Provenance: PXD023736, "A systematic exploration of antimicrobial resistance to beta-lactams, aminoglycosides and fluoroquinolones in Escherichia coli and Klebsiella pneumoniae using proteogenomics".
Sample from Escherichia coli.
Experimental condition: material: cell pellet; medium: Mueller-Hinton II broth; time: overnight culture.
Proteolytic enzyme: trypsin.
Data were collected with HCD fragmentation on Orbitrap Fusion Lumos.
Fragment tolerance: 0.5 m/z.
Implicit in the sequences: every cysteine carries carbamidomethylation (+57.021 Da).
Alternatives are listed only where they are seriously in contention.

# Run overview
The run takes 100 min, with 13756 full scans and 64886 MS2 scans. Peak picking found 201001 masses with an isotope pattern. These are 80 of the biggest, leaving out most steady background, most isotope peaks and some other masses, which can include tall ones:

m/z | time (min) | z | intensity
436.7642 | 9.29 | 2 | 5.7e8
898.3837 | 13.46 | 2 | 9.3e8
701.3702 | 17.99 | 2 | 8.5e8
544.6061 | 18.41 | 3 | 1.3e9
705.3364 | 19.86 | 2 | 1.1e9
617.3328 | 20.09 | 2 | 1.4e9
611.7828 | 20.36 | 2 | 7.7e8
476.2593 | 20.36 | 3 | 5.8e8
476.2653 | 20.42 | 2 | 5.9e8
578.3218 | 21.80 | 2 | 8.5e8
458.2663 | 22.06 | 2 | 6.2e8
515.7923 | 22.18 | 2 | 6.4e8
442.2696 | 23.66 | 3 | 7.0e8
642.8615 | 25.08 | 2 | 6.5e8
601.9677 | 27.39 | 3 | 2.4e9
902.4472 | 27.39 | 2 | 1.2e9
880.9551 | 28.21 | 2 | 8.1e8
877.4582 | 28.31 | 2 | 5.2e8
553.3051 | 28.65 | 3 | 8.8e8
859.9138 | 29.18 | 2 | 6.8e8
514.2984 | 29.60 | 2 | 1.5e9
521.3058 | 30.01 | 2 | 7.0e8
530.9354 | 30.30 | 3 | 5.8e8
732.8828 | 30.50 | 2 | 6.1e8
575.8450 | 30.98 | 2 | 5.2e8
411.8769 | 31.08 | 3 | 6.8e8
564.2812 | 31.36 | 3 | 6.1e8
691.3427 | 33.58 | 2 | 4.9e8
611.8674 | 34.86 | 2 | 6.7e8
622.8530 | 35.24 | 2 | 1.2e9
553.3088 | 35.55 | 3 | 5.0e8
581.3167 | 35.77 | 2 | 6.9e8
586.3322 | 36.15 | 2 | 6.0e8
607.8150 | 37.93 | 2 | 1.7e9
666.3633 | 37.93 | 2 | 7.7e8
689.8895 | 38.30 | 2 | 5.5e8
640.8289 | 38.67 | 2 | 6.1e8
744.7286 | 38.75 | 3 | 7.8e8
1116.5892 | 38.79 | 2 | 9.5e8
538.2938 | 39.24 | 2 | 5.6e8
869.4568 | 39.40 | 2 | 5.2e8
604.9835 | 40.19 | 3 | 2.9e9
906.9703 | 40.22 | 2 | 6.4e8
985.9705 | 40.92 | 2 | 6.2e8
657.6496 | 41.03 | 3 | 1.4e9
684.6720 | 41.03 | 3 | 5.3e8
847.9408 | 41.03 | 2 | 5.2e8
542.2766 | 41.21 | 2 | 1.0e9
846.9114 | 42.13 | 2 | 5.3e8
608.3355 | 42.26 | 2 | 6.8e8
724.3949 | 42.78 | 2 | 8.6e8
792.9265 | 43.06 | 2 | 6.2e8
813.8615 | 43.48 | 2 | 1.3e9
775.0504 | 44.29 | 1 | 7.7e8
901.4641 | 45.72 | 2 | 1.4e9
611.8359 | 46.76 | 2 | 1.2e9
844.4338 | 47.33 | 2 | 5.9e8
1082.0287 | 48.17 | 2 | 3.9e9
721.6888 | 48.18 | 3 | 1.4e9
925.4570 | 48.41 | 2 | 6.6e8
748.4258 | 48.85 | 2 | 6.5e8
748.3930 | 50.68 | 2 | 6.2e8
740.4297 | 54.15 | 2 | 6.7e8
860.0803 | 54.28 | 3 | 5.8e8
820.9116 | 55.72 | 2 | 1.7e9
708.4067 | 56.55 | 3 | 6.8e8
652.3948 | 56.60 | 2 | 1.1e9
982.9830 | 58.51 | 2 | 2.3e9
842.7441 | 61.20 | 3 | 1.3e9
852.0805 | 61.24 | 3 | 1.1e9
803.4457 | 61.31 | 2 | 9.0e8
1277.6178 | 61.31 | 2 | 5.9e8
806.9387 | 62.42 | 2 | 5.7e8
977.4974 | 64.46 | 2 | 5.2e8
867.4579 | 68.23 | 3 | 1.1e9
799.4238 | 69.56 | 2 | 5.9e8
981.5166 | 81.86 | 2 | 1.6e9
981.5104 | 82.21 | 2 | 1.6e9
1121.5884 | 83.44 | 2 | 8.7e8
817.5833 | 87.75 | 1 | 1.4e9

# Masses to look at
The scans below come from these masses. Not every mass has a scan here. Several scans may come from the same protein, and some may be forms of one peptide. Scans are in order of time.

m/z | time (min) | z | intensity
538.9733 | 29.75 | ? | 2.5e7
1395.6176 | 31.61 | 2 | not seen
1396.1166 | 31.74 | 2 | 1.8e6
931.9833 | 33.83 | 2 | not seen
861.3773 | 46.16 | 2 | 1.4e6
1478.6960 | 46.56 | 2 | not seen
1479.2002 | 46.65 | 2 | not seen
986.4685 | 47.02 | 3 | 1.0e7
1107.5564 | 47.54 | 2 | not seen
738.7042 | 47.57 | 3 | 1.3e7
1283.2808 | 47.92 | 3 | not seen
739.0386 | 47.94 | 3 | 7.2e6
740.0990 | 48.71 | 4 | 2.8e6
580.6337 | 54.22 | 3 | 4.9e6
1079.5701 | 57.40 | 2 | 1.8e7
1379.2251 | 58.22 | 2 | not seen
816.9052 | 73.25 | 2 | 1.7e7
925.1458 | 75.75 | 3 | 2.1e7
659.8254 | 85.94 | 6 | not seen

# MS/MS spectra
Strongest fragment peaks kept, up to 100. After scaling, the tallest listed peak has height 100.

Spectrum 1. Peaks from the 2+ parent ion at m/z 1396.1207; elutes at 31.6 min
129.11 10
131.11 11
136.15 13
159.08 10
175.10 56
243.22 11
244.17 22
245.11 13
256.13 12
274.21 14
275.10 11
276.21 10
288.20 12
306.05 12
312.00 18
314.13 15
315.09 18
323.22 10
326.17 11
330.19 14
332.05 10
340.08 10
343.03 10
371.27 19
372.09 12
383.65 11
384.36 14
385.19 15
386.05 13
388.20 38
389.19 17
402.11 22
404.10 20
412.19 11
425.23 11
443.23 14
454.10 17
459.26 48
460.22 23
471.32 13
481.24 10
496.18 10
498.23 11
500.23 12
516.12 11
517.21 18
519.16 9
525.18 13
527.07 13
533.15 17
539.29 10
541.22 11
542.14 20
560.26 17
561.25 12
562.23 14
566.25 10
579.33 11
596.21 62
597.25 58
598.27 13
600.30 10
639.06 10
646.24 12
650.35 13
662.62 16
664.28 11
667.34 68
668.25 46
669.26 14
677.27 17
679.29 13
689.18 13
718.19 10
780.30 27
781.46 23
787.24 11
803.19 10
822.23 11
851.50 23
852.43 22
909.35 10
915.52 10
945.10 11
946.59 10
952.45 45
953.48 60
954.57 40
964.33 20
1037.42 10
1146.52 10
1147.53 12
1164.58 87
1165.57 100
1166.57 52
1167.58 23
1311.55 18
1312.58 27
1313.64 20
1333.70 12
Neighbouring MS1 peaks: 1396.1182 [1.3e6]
First choice: SAQDSAENCPSGM(ox)QFPDTAIAHANVR selected as M+1 - good or SAQDSAEN(deam)CPSGM(ox)QFPDTAIAHANVR - speculative
Either deamidation, or the instrument picked a heavier isotope.
Protein: Protein YjdN (yjdN, P16681)
Peak annotations, taking the likeliest candidate: a2 131.11, b2 159.08, y1 175.10, y2-H2O 256.13, y2 274.21, b4-NH3 385.19, y3 388.20, b4 402.11, y4 459.26, b6-H2O 542.14, b6 560.26, y5 596.21, y6-NH3 650.35, y6 667.34, b7 689.18, y7 780.30, b8 803.19, y8 851.50, y9 952.45, y11-NH3 or b11 1147.53, y11 1164.58, y12 1311.55

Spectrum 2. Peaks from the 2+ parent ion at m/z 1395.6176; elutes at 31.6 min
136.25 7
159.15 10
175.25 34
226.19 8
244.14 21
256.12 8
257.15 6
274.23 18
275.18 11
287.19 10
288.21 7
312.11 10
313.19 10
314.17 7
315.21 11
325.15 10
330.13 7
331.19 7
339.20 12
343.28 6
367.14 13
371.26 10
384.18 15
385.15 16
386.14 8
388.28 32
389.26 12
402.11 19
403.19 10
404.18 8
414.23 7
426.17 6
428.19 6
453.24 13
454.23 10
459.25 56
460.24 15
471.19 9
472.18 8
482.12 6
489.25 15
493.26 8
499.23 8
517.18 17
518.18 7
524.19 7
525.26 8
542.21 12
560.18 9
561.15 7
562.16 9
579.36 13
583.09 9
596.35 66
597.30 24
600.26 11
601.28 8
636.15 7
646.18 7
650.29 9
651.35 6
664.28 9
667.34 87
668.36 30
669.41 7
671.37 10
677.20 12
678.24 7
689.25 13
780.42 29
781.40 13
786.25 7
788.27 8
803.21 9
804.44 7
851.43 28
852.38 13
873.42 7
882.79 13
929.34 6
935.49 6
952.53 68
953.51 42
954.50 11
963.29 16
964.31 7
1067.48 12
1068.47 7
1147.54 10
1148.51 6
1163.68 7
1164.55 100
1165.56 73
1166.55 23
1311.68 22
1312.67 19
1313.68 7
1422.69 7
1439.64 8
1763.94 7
First choice: SAQDSAENCPSGM(ox)QFPDTAIAHANVR - firm
Protein: Protein YjdN (yjdN, P16681)
Peak annotations: b2 159.15, y1 175.25, y2-H2O 256.12, y2 274.23, b3 287.19, y3-NH3 371.26, b4-H2O 384.18, b4-NH3 385.15, y3 388.28, y3 isotope 389.26, b4 402.11, y4 459.25, y4 isotope 460.24, b5-H2O 471.19, b5 489.25, b6-H2O 542.21, b6 560.18, y5-NH3 579.36, y5 596.35, y5 isotope 597.30, y6-NH3 650.29, y6 667.34, y6 isotope 668.36, b7-H2O 671.37, b7 689.25, y7 780.42, y7 isotope 781.40, b8-NH3 786.25, b8 803.21, y8 851.43, y8 isotope 852.38, y9 952.53, y9 isotope 953.51, b9 963.29, b9 isotope 964.31, y10 1067.48, y10 isotope 1068.47, y11-NH3 or b11 1147.54, y11 1164.55, y11 isotope 1165.56, y12 1311.68, y12 isotope 1312.67, y13-NH3 1422.69, y13 1439.64

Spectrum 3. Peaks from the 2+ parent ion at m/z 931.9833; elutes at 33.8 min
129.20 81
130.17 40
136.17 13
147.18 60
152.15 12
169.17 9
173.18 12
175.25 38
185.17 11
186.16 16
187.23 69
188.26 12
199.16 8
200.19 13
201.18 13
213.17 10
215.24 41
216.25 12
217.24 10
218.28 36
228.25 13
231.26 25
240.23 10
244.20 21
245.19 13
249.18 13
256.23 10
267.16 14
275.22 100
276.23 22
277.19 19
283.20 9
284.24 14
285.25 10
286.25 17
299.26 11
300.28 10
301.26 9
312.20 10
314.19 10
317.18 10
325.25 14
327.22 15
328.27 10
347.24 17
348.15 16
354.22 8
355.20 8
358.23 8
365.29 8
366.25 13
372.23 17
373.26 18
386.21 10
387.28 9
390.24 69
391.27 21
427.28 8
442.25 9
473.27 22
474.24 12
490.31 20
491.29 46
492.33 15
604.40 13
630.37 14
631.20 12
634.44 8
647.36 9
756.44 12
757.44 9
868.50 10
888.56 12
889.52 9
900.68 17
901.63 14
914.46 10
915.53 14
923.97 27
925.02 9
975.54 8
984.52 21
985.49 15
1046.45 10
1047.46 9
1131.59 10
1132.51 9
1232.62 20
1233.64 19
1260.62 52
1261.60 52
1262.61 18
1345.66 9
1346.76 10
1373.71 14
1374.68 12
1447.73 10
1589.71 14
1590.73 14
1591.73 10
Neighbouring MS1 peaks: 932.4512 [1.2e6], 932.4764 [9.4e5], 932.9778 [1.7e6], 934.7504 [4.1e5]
First choice: TLAEGQRVEFEITNGAK - firm
Protein: Cold shock-like protein CspE (cspE, P0A974)
Peak annotations: y1-H2O 129.20, y1 147.18, a2 187.23, y2-H2O 200.19, y2-NH3 201.18, b2 215.24, y2 218.28, y3 275.22, b3 286.25, y4-NH3 372.23, y5-NH3 473.27, y5 490.31, b7 756.44, b9 984.52, b9 isotope 985.49, b10 1131.59, b10 isotope 1132.51, b11 1260.62, b11 isotope 1261.60, b12 1373.71, b12 isotope 1374.68

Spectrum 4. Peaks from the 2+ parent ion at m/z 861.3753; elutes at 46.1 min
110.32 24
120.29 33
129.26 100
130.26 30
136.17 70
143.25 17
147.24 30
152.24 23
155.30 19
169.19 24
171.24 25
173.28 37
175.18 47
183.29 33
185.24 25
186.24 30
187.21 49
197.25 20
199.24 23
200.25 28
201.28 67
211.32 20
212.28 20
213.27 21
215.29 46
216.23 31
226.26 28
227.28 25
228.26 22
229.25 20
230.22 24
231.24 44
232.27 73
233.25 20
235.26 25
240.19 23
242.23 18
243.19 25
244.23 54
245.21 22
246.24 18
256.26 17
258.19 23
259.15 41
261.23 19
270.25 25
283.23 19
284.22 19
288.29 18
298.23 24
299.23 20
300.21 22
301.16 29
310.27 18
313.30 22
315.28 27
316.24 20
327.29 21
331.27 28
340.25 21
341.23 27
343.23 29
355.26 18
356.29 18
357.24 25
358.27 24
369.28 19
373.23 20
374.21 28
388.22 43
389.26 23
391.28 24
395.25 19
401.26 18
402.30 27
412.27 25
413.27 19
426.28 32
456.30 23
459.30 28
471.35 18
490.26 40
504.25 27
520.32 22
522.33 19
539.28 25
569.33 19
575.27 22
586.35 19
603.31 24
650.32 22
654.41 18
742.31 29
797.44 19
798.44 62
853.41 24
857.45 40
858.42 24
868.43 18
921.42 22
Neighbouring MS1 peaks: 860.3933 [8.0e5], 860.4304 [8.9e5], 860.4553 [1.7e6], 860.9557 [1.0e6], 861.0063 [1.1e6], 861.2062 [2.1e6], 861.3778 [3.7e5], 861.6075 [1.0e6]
First choice: (pyro)-QFEADNIDQM(ox)EAVGR - good
Protein: Stress response kinase A (srkA, Q8X8H9)
Peak annotations: imm F 120.29, y1 175.18, a2 231.24, y2 232.27, b2-NH3 242.23, b2 259.15, y3-H2O 313.30, y3 331.27, b3 388.22, y4 402.30, b4 459.30, y8 921.42

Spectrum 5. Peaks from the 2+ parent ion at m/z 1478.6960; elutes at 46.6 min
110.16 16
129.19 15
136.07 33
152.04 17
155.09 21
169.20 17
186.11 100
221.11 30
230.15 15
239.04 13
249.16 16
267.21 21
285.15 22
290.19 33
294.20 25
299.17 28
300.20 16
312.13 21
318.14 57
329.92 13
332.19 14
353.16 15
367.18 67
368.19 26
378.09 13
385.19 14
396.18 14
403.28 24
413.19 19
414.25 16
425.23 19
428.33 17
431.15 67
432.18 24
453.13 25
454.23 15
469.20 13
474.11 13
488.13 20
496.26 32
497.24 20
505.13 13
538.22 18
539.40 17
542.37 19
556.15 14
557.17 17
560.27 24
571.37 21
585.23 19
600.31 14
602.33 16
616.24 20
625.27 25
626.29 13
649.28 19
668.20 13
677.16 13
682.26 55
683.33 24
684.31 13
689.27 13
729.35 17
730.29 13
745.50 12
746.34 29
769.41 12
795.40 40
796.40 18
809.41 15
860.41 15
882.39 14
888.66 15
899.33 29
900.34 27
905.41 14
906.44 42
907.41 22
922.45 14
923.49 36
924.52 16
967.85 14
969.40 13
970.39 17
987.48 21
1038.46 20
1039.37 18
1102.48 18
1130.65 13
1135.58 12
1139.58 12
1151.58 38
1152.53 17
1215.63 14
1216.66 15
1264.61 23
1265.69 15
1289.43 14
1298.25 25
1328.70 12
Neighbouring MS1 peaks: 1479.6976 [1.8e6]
First choice: ANLPGYLGNCHSSGTVILDQLGEEHM(ox)K - firm
Protein: Phosphopentomutase (deoB, P0A6K8)
Peak annotations: imm H 110.16, imm Y 136.07, b2 186.11, y2 294.20, b3 299.17, b4 396.18, y3-H2O 413.19, a5 425.23, y3 431.15, y3 isotope 432.18, b5 453.13, y4 560.27, b6 616.24, y5 689.27, b7 729.35, y6 746.34, b8-NH3 769.41, b9-H2O 882.39, y8 987.48, y9 1102.48, y10 1215.63, y11 1328.70

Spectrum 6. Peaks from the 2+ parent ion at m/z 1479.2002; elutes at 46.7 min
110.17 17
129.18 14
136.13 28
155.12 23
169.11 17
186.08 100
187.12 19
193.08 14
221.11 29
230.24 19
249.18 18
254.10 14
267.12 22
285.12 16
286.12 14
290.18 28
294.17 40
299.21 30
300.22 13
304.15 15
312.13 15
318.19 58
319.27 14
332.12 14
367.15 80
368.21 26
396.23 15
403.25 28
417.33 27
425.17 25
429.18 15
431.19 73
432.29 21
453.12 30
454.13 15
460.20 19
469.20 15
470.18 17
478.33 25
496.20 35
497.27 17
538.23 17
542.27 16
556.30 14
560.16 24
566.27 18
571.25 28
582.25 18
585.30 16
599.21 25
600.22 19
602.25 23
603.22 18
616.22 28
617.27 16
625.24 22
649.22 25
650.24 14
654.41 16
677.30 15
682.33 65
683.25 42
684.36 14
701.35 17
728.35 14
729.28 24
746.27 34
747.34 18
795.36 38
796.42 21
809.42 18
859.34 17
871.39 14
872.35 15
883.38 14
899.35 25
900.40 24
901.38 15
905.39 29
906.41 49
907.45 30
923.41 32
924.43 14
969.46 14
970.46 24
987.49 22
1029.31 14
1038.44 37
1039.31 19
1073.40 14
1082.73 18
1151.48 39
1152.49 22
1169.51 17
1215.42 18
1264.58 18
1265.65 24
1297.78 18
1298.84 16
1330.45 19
First choice: ANLPGYLGNCHSSGTVILDQLGEEHM(ox)K selected as M+1 - tentative or ANLPGYLGN(deam)CHSSGTVILDQLGEEHM(ox)K - speculative
Either deamidation, or the instrument picked a heavier isotope.
Protein: Phosphopentomutase (deoB, P0A6K8)
Peak annotations, taking the likeliest candidate: imm H 110.17, imm Y 136.13, b2-NH3 169.11, b2 186.08, y2 294.17, b3 299.21, b4 396.23, a5 425.17, y3 431.19, y3 isotope 432.29, b5 453.12, y4-H2O 542.27, y4 560.16, b6-NH3 599.21, b6 616.22, a7 701.35, b7 or y6-NH3 729.28, y6 746.27, y6 isotope 747.34, y7 859.34, b9-NH3 883.38, b9 900.40, b9 isotope 901.38, y8-H2O 969.46, y8-NH3 970.46, y8 987.49, a11 1169.51, y10 1215.42

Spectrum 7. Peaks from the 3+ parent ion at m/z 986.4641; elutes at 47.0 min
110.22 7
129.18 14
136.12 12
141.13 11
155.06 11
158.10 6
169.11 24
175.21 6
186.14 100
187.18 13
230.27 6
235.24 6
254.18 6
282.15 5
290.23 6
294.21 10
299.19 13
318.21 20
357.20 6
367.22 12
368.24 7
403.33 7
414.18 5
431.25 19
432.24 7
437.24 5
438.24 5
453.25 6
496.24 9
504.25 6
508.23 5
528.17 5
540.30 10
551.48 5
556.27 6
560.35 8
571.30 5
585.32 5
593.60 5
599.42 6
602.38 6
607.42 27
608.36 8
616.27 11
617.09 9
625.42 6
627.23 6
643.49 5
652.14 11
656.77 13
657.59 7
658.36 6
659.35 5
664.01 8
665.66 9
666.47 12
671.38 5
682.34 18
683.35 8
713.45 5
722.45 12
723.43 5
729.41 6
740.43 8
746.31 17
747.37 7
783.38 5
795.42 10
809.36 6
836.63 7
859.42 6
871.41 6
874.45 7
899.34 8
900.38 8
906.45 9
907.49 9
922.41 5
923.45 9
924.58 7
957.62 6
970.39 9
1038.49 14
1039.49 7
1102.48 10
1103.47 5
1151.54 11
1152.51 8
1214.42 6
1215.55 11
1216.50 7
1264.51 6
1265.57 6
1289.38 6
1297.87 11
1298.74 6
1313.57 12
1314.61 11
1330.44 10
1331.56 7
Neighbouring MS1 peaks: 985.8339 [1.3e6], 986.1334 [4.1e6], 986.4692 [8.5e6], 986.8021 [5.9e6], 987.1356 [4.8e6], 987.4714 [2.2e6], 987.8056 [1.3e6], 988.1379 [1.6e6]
First choice: ANLPGYLGNCHSSGTVILDQLGEEHM(ox)K selected as M+1 - tentative or ANLPGYLGN(deam)CHSSGTVILDQLGEEHM(ox)K - speculative or ANLPGYLGNCHSSGTVILDQ(deam)LGEEHM(ox)K - speculative
Protein: Phosphopentomutase (deoB, P0A6K8)
Peak annotations, taking the likeliest candidate: imm H 110.22, y1-H2O 129.18, imm Y 136.12, a2 158.10, b2-NH3 169.11, b2 186.14, b3-NH3 282.15, y2 294.21, b3 299.19, y3-NH3 414.18, y3 431.25, y3 isotope 432.24, b5 453.25, y4 560.35, b6 616.27, y5-H2O 671.38, b7 729.41, y6 746.31, y6 isotope 747.37, y7 859.42, y8-NH3 970.39, y9 1102.48, y9 isotope 1103.47, y10 1215.55, y10 isotope 1216.50

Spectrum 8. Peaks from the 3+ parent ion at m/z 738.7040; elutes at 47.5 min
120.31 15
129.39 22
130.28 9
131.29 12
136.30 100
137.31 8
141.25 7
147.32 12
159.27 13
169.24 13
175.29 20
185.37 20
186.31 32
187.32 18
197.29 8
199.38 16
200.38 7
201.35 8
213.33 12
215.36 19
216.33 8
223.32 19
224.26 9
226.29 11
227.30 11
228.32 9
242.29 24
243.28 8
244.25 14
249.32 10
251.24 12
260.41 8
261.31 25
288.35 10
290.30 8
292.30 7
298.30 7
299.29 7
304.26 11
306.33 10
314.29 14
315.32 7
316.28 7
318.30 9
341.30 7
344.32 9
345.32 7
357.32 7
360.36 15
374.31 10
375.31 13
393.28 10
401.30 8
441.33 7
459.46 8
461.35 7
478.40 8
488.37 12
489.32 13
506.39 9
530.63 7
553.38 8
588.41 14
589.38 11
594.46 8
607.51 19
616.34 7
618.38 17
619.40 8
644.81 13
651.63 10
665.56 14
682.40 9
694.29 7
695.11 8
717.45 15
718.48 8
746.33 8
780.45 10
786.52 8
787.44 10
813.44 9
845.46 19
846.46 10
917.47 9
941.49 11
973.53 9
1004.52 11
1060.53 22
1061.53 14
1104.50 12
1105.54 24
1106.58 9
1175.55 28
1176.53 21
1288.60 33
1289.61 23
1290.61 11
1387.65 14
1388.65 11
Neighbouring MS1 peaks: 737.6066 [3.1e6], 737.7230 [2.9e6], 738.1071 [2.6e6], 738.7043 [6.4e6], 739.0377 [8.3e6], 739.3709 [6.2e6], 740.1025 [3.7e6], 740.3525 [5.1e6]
First choice: ASYSGFTLVLDSQQVEEGKR - firm
Protein: Protein YjdN (yjdN, P16681)
Peak annotations: imm Y 136.30, y1 175.29, y3 360.36, y4 489.32, y10^2 588.41, y5 618.38, y5 isotope 619.40, y11^2 644.81, y12^2 694.29, y6 717.45, y6 isotope 718.48, y7 845.46, y7 isotope 846.46, y8 973.53, y9 1060.53, y9 isotope 1061.53, y10 1175.55, y10 isotope 1176.53, y11 1288.60, y11 isotope 1289.61, y12 1387.65, y12 isotope 1388.65

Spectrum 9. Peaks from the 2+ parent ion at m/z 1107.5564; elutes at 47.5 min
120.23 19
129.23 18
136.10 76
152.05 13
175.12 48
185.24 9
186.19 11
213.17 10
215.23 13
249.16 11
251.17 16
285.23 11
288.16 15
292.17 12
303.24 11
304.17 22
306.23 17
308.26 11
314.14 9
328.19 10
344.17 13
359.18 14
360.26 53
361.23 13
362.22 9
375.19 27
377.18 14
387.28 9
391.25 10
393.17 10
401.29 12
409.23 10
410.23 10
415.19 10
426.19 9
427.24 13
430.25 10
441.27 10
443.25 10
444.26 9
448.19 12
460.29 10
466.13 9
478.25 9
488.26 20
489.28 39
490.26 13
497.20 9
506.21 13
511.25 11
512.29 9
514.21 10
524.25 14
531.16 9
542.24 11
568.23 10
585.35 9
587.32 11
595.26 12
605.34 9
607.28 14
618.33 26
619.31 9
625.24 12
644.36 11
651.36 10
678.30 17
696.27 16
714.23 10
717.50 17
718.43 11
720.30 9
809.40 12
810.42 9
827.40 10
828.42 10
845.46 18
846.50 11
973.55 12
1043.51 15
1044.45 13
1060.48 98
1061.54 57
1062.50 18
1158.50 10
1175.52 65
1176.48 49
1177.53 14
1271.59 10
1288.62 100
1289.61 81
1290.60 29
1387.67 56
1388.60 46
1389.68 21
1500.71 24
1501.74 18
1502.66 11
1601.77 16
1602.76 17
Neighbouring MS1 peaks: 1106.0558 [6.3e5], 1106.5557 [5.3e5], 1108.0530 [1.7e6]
The same neutral mass as scan 8, in a different charge state and at about the same time. The peaks in common include scan 8's y5, y6, y7, y8, y9, y10, y11 and y12.
First choice: ASYSGFTLVLDSQQVEEGKR - firm
Protein: Protein YjdN (yjdN, P16681)
Peak annotations: imm Y 136.10, y1 175.12, y2-H2O 285.23, y2 303.24, b3-H2O 304.17, y3 360.26, y3 isotope 361.23, b4 409.23, b5-H2O 448.19, b5 466.13, y4 489.28, y4 isotope 490.26, a6 585.35, b6-H2O 595.26, y5 618.33, y5 isotope 619.31, b7-H2O 696.27, b7 714.23, y6 717.50, b8-H2O 809.40, b8 827.40, y7 845.46, y7 isotope 846.50, y8 973.55, y9-NH3 1043.51, y9-NH3 isotope 1044.45, y9 1060.48, y9 isotope 1061.54, y10-NH3 1158.50, y10 1175.52, y10 isotope 1176.48, y11-NH3 1271.59, y11 1288.62, y11 isotope 1289.61, y12 1387.67, y12 isotope 1388.60, y13 1500.71, y13 isotope 1501.74, y14 1601.77, y14 isotope 1602.76

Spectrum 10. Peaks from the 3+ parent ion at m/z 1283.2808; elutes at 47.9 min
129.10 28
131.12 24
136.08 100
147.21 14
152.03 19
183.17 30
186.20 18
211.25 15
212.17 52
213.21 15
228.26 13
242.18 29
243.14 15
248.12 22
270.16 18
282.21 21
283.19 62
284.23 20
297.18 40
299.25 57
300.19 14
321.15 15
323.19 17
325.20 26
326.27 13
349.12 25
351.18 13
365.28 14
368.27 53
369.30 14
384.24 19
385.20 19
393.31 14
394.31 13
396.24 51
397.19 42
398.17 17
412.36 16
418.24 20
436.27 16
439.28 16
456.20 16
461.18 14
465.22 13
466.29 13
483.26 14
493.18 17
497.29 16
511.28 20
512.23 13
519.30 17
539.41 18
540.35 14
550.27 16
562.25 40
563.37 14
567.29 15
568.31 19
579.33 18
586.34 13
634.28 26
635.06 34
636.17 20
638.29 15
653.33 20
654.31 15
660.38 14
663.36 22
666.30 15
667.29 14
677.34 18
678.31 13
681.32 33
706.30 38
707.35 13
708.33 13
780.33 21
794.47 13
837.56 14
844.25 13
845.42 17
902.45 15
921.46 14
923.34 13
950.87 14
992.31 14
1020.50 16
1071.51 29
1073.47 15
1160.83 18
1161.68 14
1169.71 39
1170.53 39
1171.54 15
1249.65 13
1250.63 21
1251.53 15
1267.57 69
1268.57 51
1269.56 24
First choice: unidentified

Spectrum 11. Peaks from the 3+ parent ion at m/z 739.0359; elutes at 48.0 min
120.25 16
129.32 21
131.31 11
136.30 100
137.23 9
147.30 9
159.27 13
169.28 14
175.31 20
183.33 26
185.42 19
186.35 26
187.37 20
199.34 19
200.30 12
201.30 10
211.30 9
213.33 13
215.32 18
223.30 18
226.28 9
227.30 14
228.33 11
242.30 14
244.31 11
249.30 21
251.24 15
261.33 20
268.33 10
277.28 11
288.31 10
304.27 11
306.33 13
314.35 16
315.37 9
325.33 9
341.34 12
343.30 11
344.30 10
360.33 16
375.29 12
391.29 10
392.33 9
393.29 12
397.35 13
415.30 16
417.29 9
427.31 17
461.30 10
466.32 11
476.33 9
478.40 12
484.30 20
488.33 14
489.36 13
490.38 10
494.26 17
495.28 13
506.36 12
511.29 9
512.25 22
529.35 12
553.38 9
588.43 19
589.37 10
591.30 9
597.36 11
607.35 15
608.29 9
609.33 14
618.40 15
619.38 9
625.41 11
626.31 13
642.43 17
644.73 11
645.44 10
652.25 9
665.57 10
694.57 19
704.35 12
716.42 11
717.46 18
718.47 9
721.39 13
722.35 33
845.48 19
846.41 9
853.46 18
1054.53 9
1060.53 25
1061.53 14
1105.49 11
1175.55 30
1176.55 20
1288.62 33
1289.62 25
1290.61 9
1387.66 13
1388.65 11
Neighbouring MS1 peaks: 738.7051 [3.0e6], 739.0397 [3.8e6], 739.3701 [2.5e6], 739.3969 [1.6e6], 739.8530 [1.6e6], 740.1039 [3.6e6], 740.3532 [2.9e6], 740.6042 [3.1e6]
First choice: ASYSGFTLVLDSQQVEEGKR selected as M+1 - tentative or ASYSGFTLVLDSQQ(deam)VEEGKR - speculative or ASYSGFTLVLDSQ(deam)QVEEGKR - speculative
Protein: Protein YjdN (yjdN, P16681)
Peak annotations, taking the likeliest candidate: imm Y 136.30, y3 360.33, y10^2 588.43, y5 618.40, y12^2 694.57, y6 717.46, y6 isotope 718.47, y7 845.48, y7 isotope 846.41, y9 1060.53, y9 isotope 1061.53, y10 1175.55, y10 isotope 1176.55, y11 1288.62, y11 isotope 1289.62, y12 1387.66, y12 isotope 1388.65

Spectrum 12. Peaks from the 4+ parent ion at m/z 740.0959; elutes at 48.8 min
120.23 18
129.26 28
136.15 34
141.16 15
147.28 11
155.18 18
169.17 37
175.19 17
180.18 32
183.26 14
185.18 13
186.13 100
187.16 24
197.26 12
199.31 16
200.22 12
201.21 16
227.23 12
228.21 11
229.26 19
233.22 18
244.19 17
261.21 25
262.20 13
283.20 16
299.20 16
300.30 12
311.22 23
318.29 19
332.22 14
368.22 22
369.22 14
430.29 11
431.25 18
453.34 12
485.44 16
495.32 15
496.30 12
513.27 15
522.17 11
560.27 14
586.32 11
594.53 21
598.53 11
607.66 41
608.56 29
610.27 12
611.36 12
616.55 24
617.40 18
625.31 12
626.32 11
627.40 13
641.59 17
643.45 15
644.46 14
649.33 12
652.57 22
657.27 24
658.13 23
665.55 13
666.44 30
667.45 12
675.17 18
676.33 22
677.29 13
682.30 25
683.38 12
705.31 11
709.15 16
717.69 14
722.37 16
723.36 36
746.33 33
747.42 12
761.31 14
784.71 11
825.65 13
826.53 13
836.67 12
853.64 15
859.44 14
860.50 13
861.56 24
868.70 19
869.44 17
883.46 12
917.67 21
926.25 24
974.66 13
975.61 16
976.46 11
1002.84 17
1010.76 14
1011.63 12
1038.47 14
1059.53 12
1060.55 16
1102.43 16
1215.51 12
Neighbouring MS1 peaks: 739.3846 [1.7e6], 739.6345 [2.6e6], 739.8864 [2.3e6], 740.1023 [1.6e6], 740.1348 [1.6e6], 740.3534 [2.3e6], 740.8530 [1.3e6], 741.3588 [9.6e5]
Against scan 5, the neutral mass is about 0.98 Da heavier. Recurring here: scan 5's b2, b3, b5, y3, y4, y6, y9 and y10.
First choice: ANLPGYLGN(deam)CHSSGTVILDQLGEEHM(ox)K - tentative or ANLPGYLGNCHSSGTVILDQLGEEHM(ox)K selected as M+1 - speculative
Protein: Phosphopentomutase (deoB, P0A6K8), if the peptide is right
Peak annotations, taking the likeliest candidate: imm Y 136.15, y1 147.28, b2-NH3 169.17, b2 186.13, b3 299.20, y3 431.25, b5 453.34, y4 560.27, b12^2 643.45, y6 746.33, y6 isotope 747.42, y7 859.44, y9 1102.43, y10 1215.51

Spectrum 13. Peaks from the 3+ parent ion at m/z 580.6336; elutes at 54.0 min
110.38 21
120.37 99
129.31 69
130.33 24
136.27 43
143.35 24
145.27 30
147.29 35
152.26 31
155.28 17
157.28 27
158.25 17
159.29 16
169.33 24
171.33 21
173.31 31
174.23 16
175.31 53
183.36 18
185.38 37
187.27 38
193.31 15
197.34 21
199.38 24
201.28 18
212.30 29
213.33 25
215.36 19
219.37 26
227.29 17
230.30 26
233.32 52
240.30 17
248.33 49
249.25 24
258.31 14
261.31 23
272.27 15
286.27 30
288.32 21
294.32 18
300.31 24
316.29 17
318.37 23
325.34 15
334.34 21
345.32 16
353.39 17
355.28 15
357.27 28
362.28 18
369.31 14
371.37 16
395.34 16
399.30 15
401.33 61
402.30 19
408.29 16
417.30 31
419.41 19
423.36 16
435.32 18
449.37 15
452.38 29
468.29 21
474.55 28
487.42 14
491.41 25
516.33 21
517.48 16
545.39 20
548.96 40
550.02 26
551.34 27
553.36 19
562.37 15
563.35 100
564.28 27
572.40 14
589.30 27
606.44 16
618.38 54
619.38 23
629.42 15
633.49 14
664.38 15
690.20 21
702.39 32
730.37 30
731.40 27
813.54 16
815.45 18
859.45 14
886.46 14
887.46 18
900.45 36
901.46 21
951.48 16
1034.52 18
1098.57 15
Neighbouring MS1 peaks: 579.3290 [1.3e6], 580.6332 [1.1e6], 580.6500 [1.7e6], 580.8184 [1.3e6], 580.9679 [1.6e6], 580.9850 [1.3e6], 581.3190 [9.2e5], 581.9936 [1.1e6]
First choice: ATGLDALFDATIKEM(ox)K - good
Protein: Phosphopentomutase (deoB, P0A6K8)
Peak annotations: imm F 120.37, y1 147.29, b2 173.31, y2 294.32, b8^2 395.34, y3 423.36, y4 551.34, y10^2 606.44, y5 664.38, y8 951.48, y9 1098.57

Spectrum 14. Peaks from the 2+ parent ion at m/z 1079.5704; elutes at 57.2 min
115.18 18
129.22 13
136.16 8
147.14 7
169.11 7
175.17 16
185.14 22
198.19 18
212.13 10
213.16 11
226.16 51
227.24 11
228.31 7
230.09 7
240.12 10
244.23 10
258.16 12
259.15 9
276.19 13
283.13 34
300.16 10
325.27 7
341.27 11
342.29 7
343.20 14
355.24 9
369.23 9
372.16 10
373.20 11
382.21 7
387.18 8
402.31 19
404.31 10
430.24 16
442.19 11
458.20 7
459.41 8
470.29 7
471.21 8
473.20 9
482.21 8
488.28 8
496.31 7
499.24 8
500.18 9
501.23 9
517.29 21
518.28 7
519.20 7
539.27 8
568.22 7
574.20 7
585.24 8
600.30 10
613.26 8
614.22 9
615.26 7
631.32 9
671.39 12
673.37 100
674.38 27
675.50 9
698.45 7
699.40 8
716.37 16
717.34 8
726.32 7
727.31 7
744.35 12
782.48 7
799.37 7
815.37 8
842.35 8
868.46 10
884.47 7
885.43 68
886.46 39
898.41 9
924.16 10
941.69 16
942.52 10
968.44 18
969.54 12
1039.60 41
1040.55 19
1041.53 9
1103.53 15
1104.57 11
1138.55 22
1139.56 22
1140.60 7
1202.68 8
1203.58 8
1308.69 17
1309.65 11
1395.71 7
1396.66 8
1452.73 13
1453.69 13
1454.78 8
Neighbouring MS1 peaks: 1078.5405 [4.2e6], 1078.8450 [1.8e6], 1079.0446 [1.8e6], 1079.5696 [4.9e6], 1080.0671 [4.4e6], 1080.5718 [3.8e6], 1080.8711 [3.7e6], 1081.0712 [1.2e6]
First choice: VLPQGFGSGLVAM(ox)PDGVLQTR - firm
Protein: UPF0098 protein YbhB (ybhB, P12994)
Peak annotations: y1 175.17, a2 185.14, b2 213.16, y2-H2O 258.16, y2 276.19, y3-NH3 387.18, y3 404.31, y4-H2O 499.24, y4 517.29, y4 isotope 518.28, a7 671.39, y6 673.37, y6 isotope 674.38, b7 699.40, a9 815.37, y8-NH3 868.46, y8 885.43, y8 isotope 886.46, y10 1103.53, y10 isotope 1104.57, y11 1202.68

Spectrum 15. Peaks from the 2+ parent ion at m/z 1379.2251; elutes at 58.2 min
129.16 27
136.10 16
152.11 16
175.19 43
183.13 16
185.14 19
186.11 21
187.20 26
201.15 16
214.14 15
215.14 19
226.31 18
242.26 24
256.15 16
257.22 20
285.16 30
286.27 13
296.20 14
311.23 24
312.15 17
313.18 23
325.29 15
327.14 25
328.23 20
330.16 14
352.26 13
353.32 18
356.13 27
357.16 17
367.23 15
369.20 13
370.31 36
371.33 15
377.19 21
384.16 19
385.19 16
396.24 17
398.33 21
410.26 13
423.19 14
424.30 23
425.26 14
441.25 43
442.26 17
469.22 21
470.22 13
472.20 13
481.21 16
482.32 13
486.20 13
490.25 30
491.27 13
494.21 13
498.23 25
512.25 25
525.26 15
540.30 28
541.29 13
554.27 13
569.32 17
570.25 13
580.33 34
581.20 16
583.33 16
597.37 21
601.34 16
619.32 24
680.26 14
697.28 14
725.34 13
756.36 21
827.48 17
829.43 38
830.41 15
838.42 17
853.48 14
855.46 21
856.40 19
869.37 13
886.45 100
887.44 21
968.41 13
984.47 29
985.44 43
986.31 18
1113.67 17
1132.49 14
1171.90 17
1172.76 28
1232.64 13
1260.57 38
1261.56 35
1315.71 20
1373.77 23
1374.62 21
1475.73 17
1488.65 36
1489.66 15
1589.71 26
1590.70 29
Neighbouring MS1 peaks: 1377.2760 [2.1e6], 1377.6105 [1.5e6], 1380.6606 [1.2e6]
First choice: TLAEGQRVEFEITNGAKGPSAAN(deam)VIAL - speculative or TLAEGQ(deam)RVEFEITNGAKGPSAANVIAL - speculative or TLAEGQRVEFEITN(deam)GAKGPSAANVIAL - speculative
Same sequence; the site is what is uncertain.
Protein: Cold shock-like protein CspE (cspE, P0A974), if the peptide is right
Peak annotations, taking the likeliest candidate: y2-H2O 185.14, a2 187.20, b2 215.14, b5 472.20, y5-H2O 512.25, b6-NH3 or y6-H2O 583.33, y6 601.34, b7 756.36, a8 827.48, b8-NH3 or y9-H2O 838.42, b8 855.46, b9 984.47, b10-H2O 1113.67, a11 1232.64, b11 1260.57, b11 isotope 1261.56, b12 1373.77, b12 isotope 1374.62

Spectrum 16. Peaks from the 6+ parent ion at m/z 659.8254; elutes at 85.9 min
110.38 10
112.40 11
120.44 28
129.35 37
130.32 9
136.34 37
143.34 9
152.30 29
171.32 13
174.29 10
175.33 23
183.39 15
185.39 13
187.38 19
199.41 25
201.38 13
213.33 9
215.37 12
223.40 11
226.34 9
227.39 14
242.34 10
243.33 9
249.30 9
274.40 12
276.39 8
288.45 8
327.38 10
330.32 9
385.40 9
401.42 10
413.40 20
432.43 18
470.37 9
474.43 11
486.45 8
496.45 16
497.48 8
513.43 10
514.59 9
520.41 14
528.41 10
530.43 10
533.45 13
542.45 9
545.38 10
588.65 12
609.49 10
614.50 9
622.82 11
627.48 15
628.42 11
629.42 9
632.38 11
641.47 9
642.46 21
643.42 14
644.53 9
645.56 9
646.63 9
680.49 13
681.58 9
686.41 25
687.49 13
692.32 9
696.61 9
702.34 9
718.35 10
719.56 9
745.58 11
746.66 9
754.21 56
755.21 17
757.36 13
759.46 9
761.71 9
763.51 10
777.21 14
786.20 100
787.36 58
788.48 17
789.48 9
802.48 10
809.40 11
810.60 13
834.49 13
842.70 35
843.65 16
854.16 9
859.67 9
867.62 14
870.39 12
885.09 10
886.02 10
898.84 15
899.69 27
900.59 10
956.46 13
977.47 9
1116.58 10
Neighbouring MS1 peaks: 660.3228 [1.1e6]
First choice: RLPELM(ox)SLLRDDDILILTADHGCDPTW(kyn)TGTDHTR - good
Protein: Phosphopentomutase (deoB, P0A6K8)
Peak annotations: imm H 110.38, a1 129.35, y1 175.33, a2 242.34, y2 276.39, y3 413.40, b4 496.45, y4 528.41, b5 609.49, y6 686.41, y6 isotope 687.49, b13^2 786.20, b14^2 842.70, y8 977.47

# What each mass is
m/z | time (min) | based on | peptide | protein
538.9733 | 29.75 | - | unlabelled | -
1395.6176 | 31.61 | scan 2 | SAQDSAENCPSGM(ox)QFPDTAIAHANVR | yjdN
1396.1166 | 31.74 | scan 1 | SAQDSAENCPSGM(ox)QFPDTAIAHANVR selected as M+1 | yjdN
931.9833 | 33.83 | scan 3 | TLAEGQRVEFEITNGAK | cspE
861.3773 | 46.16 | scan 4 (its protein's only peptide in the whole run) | (pyro)-QFEADNIDQM(ox)EAVGR | srkA (rests on one peptide)
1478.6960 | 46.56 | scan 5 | ANLPGYLGNCHSSGTVILDQLGEEHM(ox)K | deoB
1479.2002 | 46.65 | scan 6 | ANLPGYLGNCHSSGTVILDQLGEEHM(ox)K selected as M+1 (uncertain) | deoB
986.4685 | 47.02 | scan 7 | ANLPGYLGNCHSSGTVILDQLGEEHM(ox)K selected as M+1 (modification uncertain) | deoB
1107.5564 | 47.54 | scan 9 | ASYSGFTLVLDSQQVEEGKR | yjdN
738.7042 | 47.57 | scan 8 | ASYSGFTLVLDSQQVEEGKR | yjdN
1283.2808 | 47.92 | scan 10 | unlabelled | -
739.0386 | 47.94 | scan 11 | ASYSGFTLVLDSQQVEEGKR selected as M+1 (modification uncertain) | yjdN
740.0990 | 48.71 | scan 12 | ANLPGYLGN(deam)CHSSGTVILDQLGEEHM(ox)K (uncertain) | deoB, if the peptide is right
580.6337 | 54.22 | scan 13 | ATGLDALFDATIKEM(ox)K | deoB
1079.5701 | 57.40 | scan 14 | VLPQGFGSGLVAM(ox)PDGVLQTR | ybhB
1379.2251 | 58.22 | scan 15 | TLAEGQRVEFEITNGAKGPSAAN(deam)VIAL (only a guess) | cspE, if the peptide is right
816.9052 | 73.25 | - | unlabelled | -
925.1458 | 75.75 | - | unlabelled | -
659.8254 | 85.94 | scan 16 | RLPELM(ox)SLLRDDDILILTADHGCDPTW(kyn)TGTDHTR | deoB

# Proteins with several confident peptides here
- Scans 1, 2, 8, 9 and 11: 2 peptides of Protein YjdN (yjdN, P16681). These scans cover residues 40-65 and 82-101 of its 147 residues.
- Scans 5, 6, 7, 13 and 16: 3 peptides of Phosphopentomutase (deoB, P0A6K8). These scans cover residues 136-162, 275-290 and 328-361 of its 407 residues. Scan 12 may belong here too.